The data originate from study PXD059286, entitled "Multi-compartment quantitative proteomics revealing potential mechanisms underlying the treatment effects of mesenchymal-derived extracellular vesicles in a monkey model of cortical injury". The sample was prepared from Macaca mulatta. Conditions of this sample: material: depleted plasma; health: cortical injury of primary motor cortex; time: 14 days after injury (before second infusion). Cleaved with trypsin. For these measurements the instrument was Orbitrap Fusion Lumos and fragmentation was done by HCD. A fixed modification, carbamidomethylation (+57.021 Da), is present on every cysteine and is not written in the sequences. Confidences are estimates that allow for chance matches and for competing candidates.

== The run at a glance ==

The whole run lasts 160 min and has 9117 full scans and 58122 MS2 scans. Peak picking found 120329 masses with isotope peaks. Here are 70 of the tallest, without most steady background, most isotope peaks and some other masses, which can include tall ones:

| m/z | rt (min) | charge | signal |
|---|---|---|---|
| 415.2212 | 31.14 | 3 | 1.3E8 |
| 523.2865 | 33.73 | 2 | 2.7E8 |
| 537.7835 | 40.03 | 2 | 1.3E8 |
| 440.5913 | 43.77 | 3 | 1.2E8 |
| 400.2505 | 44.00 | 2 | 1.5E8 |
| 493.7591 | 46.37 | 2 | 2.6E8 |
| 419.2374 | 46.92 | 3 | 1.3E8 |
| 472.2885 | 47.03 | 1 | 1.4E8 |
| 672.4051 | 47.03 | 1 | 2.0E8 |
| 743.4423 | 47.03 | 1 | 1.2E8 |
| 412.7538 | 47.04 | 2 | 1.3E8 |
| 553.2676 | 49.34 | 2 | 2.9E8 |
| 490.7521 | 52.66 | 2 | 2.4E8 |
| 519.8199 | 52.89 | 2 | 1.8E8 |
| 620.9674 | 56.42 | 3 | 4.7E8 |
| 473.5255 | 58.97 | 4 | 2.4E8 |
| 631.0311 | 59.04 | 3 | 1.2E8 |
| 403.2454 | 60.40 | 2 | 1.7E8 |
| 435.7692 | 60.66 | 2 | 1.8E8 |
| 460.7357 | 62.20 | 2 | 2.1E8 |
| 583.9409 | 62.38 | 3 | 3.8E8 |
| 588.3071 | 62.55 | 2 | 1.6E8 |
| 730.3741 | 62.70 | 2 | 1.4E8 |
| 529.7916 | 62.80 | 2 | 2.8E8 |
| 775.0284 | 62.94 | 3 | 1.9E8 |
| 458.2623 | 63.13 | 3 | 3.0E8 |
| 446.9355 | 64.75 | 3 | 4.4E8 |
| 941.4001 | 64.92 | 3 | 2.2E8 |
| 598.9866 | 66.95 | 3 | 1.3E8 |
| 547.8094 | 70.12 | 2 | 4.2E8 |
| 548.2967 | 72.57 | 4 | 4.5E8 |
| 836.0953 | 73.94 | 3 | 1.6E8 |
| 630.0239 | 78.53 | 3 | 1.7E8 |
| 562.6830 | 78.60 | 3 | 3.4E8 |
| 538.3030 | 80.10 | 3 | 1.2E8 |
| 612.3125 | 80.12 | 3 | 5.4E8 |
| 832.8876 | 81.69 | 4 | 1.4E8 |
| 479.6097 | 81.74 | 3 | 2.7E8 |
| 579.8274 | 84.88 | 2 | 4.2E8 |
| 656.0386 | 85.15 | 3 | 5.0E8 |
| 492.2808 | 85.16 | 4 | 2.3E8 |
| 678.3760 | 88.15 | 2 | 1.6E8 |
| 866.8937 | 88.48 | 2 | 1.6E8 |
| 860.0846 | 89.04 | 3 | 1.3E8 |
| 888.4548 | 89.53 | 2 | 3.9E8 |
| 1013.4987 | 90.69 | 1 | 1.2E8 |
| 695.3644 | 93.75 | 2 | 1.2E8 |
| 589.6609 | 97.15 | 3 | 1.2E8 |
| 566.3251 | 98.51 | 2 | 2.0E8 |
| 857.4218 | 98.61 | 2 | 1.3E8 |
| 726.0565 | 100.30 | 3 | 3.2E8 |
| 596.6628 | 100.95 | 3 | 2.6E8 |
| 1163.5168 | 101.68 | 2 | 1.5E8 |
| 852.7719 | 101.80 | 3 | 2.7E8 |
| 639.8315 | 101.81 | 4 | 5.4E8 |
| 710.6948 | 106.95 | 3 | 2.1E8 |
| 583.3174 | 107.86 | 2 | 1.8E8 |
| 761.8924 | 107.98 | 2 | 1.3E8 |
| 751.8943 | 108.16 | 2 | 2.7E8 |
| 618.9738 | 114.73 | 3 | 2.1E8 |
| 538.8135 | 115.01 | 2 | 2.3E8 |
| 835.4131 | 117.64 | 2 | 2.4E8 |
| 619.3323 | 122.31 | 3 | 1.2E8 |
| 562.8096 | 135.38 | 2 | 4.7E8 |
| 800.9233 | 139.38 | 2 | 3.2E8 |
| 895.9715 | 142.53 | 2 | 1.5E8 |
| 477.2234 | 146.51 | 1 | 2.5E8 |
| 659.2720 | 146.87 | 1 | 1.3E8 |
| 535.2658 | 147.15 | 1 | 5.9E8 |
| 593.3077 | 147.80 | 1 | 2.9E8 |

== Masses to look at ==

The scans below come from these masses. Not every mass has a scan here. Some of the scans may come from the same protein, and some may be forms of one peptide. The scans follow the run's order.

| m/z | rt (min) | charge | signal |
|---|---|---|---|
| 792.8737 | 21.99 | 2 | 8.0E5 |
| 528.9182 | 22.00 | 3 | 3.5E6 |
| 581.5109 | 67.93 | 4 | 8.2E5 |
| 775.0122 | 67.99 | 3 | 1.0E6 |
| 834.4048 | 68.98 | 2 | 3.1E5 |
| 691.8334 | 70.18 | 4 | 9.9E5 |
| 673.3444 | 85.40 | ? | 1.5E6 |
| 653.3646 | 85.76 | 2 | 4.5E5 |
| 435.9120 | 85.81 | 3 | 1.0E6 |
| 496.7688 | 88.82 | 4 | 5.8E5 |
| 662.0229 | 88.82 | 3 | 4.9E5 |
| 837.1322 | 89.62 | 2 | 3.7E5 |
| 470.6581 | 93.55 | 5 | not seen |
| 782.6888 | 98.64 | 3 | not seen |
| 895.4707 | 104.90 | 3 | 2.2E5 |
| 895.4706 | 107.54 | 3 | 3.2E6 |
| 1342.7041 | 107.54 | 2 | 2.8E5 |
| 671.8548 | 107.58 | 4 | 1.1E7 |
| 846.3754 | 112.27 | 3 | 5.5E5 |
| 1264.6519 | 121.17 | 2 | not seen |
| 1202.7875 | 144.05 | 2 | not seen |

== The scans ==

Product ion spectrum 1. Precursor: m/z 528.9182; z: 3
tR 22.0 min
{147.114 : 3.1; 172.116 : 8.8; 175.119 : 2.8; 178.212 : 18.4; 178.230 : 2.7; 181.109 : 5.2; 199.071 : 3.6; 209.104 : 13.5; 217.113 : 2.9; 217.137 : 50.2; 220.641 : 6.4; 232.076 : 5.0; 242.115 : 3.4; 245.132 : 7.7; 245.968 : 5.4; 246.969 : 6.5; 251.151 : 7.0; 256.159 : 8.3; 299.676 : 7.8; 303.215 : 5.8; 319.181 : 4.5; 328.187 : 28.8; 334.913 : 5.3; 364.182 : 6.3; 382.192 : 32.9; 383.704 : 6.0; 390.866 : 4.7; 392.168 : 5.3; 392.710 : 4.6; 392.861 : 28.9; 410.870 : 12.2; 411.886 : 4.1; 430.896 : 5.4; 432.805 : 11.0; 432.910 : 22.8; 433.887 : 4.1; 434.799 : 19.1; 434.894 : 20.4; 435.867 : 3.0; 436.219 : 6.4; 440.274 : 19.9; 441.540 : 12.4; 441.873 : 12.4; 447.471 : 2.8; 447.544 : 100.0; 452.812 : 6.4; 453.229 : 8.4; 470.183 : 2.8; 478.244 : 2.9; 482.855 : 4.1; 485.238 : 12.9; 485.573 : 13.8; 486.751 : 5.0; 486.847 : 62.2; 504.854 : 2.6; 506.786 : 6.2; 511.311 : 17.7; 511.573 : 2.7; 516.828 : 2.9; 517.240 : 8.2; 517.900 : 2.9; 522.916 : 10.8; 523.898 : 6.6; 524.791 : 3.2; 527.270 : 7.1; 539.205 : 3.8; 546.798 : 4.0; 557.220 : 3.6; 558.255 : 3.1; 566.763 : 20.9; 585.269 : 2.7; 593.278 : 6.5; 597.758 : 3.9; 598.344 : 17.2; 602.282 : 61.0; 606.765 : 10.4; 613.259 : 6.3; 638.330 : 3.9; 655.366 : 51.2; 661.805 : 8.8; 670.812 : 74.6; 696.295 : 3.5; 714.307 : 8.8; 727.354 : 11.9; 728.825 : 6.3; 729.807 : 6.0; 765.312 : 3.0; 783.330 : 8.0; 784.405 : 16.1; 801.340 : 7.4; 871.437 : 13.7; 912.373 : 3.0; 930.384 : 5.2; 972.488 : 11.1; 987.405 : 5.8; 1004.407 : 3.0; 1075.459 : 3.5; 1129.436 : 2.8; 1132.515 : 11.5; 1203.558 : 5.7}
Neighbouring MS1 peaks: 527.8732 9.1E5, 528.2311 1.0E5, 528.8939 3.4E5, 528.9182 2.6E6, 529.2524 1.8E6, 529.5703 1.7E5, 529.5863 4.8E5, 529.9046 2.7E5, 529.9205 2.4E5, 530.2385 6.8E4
Assignment: MLHACTSEGSAHRK (near certain)
What each peak is: 147.114 [y(1)] | 303.215 [y(2)] | 440.274 [y(3)] | 220.641 [y(3) 2+] | 511.311 [y(4)] | 256.159 [y(4) 2+] | 598.344 [y(5)] | 299.676 [y(5) 2+] | 655.366 [y(6)] | 328.187 [y(6) 2+] | 784.405 [y(7)] | 392.710 [y(7) 2+] | 871.437 [y(8)] | 972.488 [y(9)] | 486.751 [y(9) 2+] | 1132.515 [y(10)] | 566.763 [y(10) 2+] | 1203.558 [y(11)] | 602.282 [y(11) 2+] | 670.812 [y(12) 2+] | 447.544 [y(12) 3+] | 727.354 [y(13) 2+] | 485.238 [y(13) 3+] | 245.132 [b(2)] | 382.192 [b(3)] | 453.229 [b(4)] | 613.259 [b(5)] | 714.307 [b(6)] | 801.340 [b(7)] | 930.384 [b(8)] | 987.405 [b(9)] | 319.181 [y(6)-H2O 2+] | 383.704 [y(7)-H2O 2+] | 558.255 [y(10)-NH3 2+] | 593.278 [y(11)-H2O 2+] | 661.805 [y(12)-H2O 2+] | 364.182 [b(3)-H2O] | 696.295 [b(6)-H2O] | 783.330 [b(7)-H2O] | 392.168 [b(7)-H2O 2+] | 912.373 [b(8)-H2O] | 217.137 [a(2)] | 585.269 [a(5)] | 522.916 [prec-H2O 3+] | 181.109 [internal HA-CO] | 209.104 [internal HA] | 232.076 [internal AC] | 251.151 [internal LH] | 470.183 [internal HACT] | 485.573 [y(13) 3+ isotope]

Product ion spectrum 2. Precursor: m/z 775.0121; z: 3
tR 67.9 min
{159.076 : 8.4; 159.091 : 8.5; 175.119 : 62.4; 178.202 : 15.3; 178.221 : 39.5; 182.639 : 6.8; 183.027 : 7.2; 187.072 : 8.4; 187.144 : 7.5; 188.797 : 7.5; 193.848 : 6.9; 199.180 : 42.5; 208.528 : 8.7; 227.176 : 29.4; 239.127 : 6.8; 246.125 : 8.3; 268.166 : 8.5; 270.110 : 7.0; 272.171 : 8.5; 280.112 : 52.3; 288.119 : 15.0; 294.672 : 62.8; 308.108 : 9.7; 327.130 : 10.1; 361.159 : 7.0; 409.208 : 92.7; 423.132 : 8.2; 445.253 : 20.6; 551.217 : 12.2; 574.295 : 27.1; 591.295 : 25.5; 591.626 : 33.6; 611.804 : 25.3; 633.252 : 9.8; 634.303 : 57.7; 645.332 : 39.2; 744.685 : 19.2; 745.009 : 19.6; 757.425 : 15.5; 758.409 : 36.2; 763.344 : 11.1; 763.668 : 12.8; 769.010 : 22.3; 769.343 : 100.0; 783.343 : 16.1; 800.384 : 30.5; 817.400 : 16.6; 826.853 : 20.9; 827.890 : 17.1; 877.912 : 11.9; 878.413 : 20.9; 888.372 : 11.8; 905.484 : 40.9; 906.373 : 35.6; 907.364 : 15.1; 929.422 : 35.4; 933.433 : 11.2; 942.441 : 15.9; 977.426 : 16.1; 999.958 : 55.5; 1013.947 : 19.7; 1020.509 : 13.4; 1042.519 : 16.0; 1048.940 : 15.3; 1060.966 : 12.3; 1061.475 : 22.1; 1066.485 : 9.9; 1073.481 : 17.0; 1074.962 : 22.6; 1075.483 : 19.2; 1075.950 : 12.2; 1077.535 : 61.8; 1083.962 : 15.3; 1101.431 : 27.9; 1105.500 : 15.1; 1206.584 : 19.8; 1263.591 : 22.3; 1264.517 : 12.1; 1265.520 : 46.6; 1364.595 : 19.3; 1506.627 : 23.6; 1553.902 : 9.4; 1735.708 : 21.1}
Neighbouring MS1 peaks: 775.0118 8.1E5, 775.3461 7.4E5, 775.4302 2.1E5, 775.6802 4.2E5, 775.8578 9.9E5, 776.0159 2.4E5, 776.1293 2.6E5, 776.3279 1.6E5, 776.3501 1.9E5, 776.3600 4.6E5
Assignment: CFDETRYEYLEGGDRWAR (very likely)
What each peak is: 175.119 [y(1)] | 294.672 [y(4) 2+] | 817.400 [y(7)] | 409.208 [y(7) 2+] | 611.804 [y(10) 2+] | 634.303 [y(15) 3+] | 308.108 [b(2)] | 423.132 [b(3)] | 1101.431 [b(8)] | 551.217 [b(8) 2+] | 1506.627 [b(11)] | 1735.708 [b(14)] | 1074.962 [b(17) 2+] | 800.384 [y(7)-NH3] | 929.422 [y(8)-NH3] | 1042.519 [y(9)-NH3] | 877.912 [y(14)-NH3 2+] | 942.441 [y(15)-NH3 2+] | 999.958 [y(16)-NH3 2+] | 1073.481 [y(17)-NH3 2+] | 280.112 [a(2)] | 769.010 [prec-H2O 3+] | 769.343 [prec-NH3 3+] | 159.091 [Imm-W] | 878.413 [y(14)-NH3 2+ isotope]
Probably co-isolated: ADTGEGDFLAEGGGVR (2+, m/z 775.86): 187.072 [b(2)] | 288.119 [b(3)] | 445.253 [y(5)] | 574.295 [y(6)] | 645.332 [y(7)] | 905.484 [y(9)] | 977.426 [b(10)] | 1020.509 [y(10)] | 1077.535 [y(11)] | 1206.584 [y(12)] | 1263.591 [y(13)]

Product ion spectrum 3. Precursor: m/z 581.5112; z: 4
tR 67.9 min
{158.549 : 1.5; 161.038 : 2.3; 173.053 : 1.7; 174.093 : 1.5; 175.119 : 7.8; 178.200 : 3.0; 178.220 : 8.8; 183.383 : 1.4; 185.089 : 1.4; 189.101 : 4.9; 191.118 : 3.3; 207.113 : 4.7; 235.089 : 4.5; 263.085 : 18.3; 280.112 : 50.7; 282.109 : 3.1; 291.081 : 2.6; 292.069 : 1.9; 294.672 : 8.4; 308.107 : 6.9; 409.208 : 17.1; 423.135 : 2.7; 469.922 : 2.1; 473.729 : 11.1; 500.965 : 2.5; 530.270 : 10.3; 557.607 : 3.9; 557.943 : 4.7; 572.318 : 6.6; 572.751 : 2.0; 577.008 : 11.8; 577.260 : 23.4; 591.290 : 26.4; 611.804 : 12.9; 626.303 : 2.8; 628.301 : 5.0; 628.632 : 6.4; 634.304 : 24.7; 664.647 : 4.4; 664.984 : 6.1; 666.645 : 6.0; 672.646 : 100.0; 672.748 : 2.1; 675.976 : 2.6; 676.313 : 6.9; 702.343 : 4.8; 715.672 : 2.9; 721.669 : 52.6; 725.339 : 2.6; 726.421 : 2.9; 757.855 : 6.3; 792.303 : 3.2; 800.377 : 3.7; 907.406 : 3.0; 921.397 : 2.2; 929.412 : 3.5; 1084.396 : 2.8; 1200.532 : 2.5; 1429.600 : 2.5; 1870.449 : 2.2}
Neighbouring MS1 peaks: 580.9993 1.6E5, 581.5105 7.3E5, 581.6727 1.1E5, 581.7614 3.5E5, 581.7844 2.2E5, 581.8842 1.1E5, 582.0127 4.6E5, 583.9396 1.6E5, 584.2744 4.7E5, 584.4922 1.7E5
Same neutral mass as scan 2, at another charge and at about the same time. The peaks in common include that scan's b(2), b(3), y(1), y(4) 2+, y(7) 2+, y(10) 2+ and y(15) 3+.
Assignment: CFDETRYEYLEGGDRWAR (near certain)
What each peak is: 175.119 [y(1)] | 294.672 [y(4) 2+] | 409.208 [y(7) 2+] | 473.729 [y(8) 2+] | 530.270 [y(9) 2+] | 611.804 [y(10) 2+] | 757.855 [y(12) 2+] | 557.607 [y(13) 3+] | 591.290 [y(14) 3+] | 634.304 [y(15) 3+] | 672.646 [y(16) 3+] | 721.669 [y(17) 3+] | 308.107 [b(2)] | 423.135 [b(3)] | 800.377 [y(7)-NH3] | 792.303 [b(6)-NH3] | 1084.396 [b(8)-NH3] | 280.112 [a(2)] | 577.008 [prec-H2O 4+] | 577.260 [prec-NH3 4+] | 557.943 [y(13) 3+ isotope]

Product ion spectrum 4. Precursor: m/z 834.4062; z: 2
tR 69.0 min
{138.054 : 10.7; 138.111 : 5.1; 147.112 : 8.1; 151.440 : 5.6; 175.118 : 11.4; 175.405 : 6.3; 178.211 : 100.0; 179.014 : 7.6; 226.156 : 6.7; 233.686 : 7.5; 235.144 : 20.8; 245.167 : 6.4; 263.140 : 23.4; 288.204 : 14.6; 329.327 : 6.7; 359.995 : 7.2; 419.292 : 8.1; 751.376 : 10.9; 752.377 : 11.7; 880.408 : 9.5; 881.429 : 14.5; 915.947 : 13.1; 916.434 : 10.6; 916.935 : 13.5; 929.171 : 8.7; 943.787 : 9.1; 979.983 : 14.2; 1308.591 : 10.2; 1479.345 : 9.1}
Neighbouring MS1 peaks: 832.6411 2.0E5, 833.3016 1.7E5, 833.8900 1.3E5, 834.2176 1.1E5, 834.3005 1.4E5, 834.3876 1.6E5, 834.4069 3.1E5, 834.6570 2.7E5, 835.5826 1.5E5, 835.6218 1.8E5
Assignment: unidentified

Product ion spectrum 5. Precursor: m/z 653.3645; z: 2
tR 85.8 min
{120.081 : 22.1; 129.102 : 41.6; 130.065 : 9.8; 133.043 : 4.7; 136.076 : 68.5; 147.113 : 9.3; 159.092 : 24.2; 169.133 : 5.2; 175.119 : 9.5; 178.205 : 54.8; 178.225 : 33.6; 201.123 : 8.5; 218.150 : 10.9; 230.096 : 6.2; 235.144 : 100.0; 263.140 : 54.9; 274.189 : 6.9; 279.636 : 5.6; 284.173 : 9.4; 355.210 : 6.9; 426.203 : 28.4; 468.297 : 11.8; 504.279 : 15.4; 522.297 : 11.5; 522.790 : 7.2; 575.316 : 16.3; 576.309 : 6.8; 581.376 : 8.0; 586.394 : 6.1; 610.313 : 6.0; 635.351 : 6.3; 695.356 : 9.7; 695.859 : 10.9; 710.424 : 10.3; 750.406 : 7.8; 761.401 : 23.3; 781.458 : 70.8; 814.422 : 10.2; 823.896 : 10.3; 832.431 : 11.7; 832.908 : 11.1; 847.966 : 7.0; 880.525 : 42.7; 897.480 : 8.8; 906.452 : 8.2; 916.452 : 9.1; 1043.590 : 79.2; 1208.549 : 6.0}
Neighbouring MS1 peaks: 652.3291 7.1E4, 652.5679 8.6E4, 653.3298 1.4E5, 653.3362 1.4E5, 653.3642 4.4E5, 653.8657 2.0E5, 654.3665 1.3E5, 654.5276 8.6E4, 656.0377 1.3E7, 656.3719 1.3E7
Assignment: YVYVAELLAHK (near certain)
What each peak is: 147.113 [y(1)] | 284.173 [y(2)] | 355.210 [y(3)] | 468.297 [y(4)] | 581.376 [y(5)] | 710.424 [y(6)] | 781.458 [y(7)] | 880.525 [y(8)] | 1043.590 [y(9)] | 522.297 [y(9) 2+] | 263.140 [b(2)] | 426.203 [b(3)] | 129.102 [y(1)-H2O] | 235.144 [a(2)] | 136.076 [Imm-Y]

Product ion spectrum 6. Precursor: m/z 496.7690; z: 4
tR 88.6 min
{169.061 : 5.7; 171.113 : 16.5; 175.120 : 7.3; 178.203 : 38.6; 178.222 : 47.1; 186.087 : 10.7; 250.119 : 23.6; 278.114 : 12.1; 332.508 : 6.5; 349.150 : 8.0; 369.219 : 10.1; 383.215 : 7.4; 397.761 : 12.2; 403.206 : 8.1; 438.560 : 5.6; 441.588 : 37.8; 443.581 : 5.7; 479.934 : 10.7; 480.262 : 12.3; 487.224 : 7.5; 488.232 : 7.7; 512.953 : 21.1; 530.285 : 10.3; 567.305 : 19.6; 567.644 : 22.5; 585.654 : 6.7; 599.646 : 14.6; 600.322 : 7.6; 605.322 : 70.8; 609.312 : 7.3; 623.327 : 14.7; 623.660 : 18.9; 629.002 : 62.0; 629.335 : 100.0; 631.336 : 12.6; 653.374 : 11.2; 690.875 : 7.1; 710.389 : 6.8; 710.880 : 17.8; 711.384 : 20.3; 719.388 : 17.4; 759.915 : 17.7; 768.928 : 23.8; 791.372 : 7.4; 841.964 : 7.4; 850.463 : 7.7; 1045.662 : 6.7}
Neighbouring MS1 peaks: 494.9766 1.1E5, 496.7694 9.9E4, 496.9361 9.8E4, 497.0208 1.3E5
Assignment: VANYVDWINDRIRPPR (near certain)
What each peak is: 175.120 [y(1)] | 397.761 [y(6) 2+] | 441.588 [y(10) 3+] | 719.388 [y(11) 2+] | 479.934 [y(11) 3+] | 768.928 [y(12) 2+] | 512.953 [y(12) 3+] | 850.463 [y(13) 2+] | 567.305 [y(13) 3+] | 605.322 [y(14) 3+] | 629.002 [y(15) 3+] | 171.113 [b(2)] | 710.389 [y(11)-H2O 2+] | 710.880 [y(11)-NH3 2+] | 759.915 [y(12)-H2O 2+] | 186.087 [internal AN] | 250.119 [internal NY-CO] | 278.114 [internal NY] | 349.150 [internal ANY] | 567.644 [y(13) 3+ isotope] | 629.335 [y(15) 3+ isotope] | 711.384 [y(11)-NH3 2+ isotope]

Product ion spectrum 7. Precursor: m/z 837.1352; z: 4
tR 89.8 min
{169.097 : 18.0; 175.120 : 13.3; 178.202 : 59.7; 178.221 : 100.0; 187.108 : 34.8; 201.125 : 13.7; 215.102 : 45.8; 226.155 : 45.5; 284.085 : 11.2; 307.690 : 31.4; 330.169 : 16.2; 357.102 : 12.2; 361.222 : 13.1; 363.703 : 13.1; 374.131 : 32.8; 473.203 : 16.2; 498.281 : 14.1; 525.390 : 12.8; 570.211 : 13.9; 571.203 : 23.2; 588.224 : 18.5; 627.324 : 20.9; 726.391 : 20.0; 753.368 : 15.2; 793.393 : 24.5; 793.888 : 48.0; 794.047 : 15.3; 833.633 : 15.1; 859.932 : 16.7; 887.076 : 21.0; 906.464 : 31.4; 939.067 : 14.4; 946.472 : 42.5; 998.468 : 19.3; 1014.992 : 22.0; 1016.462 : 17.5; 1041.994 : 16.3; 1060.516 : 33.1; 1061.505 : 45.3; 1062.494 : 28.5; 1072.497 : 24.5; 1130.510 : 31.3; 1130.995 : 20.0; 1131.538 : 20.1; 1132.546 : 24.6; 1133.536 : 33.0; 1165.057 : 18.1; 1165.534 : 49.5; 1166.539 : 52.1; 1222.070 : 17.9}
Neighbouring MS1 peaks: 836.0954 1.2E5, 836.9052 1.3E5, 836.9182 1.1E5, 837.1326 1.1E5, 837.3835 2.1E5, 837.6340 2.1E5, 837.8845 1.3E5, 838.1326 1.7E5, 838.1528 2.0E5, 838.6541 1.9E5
Assignment: no peptide assigned

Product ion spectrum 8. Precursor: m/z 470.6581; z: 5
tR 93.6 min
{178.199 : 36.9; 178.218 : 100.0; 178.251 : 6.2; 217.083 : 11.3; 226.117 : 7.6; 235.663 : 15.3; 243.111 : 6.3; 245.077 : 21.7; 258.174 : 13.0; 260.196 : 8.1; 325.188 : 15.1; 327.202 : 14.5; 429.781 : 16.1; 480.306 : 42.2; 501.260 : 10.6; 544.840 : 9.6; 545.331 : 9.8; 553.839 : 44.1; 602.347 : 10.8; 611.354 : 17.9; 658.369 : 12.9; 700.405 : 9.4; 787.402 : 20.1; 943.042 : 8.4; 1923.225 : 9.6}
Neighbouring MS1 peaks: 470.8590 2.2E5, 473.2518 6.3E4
Assignment: no peptide assigned

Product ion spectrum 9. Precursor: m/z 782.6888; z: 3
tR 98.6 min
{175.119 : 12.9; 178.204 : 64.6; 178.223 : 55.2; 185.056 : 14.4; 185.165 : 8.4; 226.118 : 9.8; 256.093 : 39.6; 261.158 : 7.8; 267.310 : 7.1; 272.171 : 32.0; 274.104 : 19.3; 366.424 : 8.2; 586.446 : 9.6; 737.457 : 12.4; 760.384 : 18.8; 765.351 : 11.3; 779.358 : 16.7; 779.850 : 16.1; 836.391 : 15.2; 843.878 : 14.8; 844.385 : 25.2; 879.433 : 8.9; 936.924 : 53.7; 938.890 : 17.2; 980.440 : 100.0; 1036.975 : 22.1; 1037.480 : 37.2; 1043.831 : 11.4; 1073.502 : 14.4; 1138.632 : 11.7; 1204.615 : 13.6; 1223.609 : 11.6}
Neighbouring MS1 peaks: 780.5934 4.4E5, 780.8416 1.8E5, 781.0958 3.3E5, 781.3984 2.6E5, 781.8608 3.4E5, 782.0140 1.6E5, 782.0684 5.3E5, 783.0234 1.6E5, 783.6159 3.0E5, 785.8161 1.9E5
Assignment: DSALSWEYCRLEACESLTR (very likely)
What each peak is: 175.119 [y(1)] | 765.351 [y(6)] | 836.391 [y(7)] | 779.358 [y(12) 2+] | 843.878 [y(13) 2+] | 936.924 [y(14) 2+] | 980.440 [y(15) 2+] | 1036.975 [y(16) 2+] | 274.104 [b(3)] | 185.056 [b(2)-H2O] | 256.093 [b(3)-H2O] | 844.385 [y(13) 2+ isotope] | 1037.480 [y(16) 2+ isotope]

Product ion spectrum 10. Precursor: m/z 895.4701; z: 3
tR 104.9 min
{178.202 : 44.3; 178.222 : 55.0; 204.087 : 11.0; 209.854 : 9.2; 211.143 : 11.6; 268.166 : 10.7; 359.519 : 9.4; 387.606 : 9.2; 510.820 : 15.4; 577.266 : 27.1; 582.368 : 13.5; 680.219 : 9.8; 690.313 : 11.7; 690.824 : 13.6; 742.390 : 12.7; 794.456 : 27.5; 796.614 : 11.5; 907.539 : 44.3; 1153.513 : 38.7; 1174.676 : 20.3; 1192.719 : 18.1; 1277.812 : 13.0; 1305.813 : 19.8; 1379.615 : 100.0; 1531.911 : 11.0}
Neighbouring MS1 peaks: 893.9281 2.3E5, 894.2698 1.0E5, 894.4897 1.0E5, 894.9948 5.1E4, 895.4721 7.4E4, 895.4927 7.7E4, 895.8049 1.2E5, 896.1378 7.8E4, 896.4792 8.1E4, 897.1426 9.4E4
Assignment: RIQLAPDILATLPEPASPGHQSCGR (very likely)
What each peak is: 1153.513 [y(11)] | 577.266 [y(11) 2+] | 1379.615 [y(13)] | 690.313 [y(13) 2+] | 582.368 [b(5)] | 794.456 [b(7)] | 907.539 [b(8)] | 510.820 [b(9) 2+] | 1192.719 [b(11)] | 1305.813 [b(12)] | 1531.911 [b(14)] | 1174.676 [b(11)-H2O] | 211.143 [internal LP]

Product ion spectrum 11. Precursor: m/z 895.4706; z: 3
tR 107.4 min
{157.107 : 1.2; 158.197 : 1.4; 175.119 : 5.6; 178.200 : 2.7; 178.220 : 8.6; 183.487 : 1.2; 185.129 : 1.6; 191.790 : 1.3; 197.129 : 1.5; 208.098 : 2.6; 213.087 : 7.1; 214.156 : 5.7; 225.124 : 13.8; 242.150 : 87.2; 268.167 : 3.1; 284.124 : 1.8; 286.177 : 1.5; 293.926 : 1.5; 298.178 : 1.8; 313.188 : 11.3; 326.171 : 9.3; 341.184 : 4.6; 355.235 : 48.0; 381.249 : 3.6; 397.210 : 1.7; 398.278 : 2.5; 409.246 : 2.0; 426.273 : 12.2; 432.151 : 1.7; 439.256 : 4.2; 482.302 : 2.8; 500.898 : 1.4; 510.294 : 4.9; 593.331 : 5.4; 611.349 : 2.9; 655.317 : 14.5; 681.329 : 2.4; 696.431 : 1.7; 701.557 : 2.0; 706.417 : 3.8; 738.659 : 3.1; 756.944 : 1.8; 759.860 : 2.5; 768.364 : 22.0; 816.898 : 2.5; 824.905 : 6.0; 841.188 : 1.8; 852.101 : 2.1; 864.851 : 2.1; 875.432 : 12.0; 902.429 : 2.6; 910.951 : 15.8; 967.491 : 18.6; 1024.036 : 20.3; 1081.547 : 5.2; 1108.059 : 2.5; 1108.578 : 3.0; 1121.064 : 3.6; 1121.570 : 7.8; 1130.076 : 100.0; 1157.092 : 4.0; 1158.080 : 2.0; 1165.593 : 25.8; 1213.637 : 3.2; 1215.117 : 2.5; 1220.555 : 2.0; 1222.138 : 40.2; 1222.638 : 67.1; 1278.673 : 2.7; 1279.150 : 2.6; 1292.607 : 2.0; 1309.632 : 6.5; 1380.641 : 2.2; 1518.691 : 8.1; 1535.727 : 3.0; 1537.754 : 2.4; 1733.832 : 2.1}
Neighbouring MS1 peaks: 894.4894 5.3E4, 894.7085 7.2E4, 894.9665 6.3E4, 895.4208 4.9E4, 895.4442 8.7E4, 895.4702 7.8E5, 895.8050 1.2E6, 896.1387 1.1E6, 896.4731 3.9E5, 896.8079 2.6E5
Assignment: IQLAPDILATLPEPASPGHQSCGRR (near certain)
What each peak is: 175.119 [y(1)] | 1309.632 [y(12)] | 655.317 [y(12) 2+] | 1535.727 [y(14)] | 768.364 [y(14) 2+] | 824.905 [y(15) 2+] | 875.432 [y(16) 2+] | 910.951 [y(17) 2+] | 967.491 [y(18) 2+] | 1024.036 [y(19) 2+] | 1081.547 [y(20) 2+] | 1130.076 [y(21) 2+] | 1165.593 [y(22) 2+] | 1222.138 [y(23) 2+] | 242.150 [b(2)] | 355.235 [b(3)] | 426.273 [b(4)] | 157.107 [y(1)-H2O] | 1292.607 [y(12)-NH3] | 1518.691 [y(14)-NH3] | 902.429 [y(17)-NH3 2+] | 1121.064 [y(21)-H2O 2+] | 1121.570 [y(21)-NH3 2+] | 225.124 [b(2)-NH3] | 409.246 [b(4)-NH3] | 214.156 [a(2)] | 398.278 [a(4)] | 185.129 [internal LA] | 213.087 [internal PD] | 268.167 [internal LAT-H2O] | 284.124 [internal APD] | 286.177 [internal LAT] | 313.188 [internal QLA] | 326.171 [internal PDI] | 397.210 [internal LAPD] | 439.256 [internal PDIL] | 510.294 [internal PDILA] | 1222.638 [y(23) 2+ isotope]

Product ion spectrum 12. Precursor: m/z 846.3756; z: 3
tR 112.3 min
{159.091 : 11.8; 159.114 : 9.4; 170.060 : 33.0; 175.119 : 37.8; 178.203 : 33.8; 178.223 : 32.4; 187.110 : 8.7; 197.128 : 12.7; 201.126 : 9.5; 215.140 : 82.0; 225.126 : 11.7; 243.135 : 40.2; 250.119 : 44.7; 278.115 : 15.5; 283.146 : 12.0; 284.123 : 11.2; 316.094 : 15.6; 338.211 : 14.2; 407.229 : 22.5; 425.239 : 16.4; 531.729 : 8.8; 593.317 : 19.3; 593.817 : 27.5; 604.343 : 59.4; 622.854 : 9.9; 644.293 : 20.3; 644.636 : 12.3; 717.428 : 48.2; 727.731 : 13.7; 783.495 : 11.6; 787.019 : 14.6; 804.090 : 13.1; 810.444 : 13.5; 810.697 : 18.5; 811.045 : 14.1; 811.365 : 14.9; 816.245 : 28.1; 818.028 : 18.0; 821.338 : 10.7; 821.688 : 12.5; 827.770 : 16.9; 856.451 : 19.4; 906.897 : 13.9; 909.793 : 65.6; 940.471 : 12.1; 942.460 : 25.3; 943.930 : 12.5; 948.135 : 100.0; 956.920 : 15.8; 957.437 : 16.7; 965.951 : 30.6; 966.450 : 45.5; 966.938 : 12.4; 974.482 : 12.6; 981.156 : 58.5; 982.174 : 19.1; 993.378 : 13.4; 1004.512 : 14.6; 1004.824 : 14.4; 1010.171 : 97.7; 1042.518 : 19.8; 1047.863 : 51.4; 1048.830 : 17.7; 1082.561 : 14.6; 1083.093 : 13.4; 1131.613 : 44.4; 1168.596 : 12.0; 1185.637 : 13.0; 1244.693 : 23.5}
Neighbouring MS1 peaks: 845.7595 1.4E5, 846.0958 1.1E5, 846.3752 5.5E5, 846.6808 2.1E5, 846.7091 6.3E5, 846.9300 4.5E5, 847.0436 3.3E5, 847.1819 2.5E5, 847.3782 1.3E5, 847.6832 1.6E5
Assignment: unknown

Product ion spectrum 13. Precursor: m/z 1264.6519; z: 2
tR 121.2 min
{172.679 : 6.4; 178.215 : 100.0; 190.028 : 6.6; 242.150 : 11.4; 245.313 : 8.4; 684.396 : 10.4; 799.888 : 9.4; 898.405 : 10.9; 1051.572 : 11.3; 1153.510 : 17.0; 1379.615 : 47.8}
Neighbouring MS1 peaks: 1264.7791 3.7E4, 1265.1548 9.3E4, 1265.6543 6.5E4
Compared with scan 11, this peptide measures about 156.10 Da lighter. The peaks in common include that scan's b(2). Moved by the same mass: scan 11's y(12) to 1153.510 (y(11) here), y(14) to 1379.615 (y(13) here).
Assignment: IQLAPDILATLPEPASPGHQSCGR (toss-up)
What each peak is: 898.405 [y(8)] | 1153.510 [y(11)] | 1379.615 [y(13)] | 242.150 [b(2)]

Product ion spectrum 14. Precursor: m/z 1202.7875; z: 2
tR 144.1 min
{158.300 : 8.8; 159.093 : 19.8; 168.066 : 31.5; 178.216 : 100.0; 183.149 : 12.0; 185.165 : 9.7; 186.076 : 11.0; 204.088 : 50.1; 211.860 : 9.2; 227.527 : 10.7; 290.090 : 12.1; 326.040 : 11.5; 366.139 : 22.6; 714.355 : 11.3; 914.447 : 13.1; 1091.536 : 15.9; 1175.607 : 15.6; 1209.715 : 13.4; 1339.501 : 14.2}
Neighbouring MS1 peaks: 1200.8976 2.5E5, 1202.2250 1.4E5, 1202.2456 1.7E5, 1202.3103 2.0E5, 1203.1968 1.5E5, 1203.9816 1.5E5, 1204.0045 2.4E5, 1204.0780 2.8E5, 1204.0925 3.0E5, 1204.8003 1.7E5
Assignment: not identified

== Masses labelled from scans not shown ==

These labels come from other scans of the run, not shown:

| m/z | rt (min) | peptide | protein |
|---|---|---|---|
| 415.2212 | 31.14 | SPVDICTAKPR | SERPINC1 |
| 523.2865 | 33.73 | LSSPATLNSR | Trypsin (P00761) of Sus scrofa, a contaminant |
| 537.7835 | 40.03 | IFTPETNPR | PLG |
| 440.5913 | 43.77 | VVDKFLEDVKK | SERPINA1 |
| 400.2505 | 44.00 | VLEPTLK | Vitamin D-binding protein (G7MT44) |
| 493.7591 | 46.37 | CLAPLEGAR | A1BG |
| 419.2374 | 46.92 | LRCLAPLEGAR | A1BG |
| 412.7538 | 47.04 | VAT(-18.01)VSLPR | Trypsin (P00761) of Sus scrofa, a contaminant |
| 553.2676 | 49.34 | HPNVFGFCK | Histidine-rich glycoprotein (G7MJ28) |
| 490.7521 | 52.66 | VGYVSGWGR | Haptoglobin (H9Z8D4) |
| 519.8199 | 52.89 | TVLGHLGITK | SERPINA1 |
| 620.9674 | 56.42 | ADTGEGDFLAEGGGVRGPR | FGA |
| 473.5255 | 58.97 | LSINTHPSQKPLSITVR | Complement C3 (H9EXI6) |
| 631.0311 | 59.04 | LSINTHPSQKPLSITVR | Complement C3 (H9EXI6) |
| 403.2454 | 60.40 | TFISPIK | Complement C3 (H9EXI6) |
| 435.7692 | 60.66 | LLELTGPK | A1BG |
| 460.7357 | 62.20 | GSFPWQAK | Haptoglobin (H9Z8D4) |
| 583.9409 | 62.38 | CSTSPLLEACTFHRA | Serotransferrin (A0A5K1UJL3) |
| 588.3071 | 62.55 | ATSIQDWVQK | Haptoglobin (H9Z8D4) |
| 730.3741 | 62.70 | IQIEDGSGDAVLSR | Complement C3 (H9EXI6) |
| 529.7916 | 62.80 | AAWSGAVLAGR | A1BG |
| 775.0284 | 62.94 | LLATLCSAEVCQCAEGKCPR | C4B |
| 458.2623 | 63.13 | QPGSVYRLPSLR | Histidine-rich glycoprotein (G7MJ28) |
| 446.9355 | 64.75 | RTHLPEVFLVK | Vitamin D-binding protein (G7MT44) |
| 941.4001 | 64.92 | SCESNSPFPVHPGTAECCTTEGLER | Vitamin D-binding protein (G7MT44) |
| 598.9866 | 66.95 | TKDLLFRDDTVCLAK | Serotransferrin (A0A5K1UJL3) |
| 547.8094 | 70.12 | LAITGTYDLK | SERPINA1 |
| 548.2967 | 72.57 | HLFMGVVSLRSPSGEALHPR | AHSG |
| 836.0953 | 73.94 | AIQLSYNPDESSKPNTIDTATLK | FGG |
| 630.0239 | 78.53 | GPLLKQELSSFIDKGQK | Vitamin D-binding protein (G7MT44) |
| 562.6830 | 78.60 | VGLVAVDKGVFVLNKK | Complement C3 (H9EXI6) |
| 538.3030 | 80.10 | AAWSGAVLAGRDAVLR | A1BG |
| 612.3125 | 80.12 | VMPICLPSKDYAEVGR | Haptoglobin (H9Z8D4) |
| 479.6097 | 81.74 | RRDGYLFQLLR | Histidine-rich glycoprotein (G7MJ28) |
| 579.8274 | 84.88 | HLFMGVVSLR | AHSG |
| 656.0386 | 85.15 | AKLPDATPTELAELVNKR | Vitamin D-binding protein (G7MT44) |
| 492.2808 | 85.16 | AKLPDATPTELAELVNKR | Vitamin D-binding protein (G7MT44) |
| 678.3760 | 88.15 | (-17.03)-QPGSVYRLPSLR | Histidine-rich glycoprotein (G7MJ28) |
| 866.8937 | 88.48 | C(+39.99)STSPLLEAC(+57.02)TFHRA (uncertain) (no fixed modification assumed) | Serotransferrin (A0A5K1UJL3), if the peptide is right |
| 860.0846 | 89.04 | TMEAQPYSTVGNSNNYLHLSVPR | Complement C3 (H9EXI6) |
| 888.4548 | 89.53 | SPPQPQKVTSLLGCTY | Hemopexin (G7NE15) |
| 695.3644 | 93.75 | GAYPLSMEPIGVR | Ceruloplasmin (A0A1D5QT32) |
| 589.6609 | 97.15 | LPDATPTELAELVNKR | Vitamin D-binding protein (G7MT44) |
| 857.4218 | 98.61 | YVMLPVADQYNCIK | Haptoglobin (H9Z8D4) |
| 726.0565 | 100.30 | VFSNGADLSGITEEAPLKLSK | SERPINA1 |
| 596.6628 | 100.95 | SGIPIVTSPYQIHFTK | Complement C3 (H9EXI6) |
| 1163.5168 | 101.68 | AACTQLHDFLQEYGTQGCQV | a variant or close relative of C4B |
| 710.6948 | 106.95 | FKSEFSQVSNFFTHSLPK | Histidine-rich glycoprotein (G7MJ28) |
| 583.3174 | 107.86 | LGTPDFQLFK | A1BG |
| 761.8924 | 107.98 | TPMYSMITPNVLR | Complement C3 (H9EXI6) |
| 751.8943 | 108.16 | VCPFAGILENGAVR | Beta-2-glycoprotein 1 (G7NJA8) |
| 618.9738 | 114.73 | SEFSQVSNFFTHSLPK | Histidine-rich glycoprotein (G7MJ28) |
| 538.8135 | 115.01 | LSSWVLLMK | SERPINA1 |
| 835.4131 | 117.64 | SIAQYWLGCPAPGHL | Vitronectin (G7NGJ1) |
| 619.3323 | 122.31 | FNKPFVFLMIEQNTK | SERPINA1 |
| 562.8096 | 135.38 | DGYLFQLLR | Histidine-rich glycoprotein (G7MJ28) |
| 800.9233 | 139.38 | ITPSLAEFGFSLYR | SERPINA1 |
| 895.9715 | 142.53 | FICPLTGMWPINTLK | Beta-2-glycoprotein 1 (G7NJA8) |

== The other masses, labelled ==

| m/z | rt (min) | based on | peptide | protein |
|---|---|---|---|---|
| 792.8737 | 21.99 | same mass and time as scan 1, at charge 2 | MLHACTSEGSAHRK | HGFAC |
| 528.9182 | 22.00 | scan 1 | MLHACTSEGSAHRK | HGFAC |
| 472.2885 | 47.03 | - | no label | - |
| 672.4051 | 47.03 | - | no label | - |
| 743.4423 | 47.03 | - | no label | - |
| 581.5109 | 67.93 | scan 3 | CFDETRYEYLEGGDRWAR | HGFAC |
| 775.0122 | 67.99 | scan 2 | CFDETRYEYLEGGDRWAR | HGFAC |
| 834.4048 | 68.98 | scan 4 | no label | - |
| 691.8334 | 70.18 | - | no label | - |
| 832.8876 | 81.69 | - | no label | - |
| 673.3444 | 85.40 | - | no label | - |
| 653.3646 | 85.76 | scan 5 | YVYVAELLAHK | Paraoxonase (A0A8J8YIF5) |
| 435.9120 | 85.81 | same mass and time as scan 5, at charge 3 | YVYVAELLAHK | Paraoxonase (A0A8J8YIF5) |
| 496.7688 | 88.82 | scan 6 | VANYVDWINDRIRPPR | HGFAC |
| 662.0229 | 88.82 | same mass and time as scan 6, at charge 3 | VANYVDWINDRIRPPR | HGFAC |
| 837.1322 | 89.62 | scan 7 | no label | - |
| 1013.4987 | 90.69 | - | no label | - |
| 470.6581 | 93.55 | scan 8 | no label | - |
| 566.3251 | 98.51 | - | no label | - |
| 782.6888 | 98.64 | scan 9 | DSALSWEYCRLEACESLTR | HGFAC |
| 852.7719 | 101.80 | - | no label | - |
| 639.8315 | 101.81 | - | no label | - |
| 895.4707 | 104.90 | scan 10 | RIQLAPDILATLPEPASPGHQSCGR | HGFAC |
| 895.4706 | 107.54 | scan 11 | IQLAPDILATLPEPASPGHQSCGRR | HGFAC |
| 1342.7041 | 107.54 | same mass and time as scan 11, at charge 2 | IQLAPDILATLPEPASPGHQSCGRR | HGFAC |
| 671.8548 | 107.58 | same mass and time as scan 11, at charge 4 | IQLAPDILATLPEPASPGHQSCGRR | HGFAC |
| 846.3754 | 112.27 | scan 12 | no label | - |
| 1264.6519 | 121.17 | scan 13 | IQLAPDILATLPEPASPGHQSCGR (uncertain) | HGFAC, if the peptide is right |
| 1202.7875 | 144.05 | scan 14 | no label | - |
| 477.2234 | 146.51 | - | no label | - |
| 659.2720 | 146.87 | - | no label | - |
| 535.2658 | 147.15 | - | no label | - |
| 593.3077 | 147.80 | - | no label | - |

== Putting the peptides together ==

- Scans 1, 2, 3, 6, 9, 10 and 11: 6 peptides of Hepatocyte growth factor activator serine protease (HGFAC, A0A5F7ZAV1). These scans cover residues 113-126, 197-214, 349-392 and 629-644 of its 650 residues. Scan 13 may belong here too.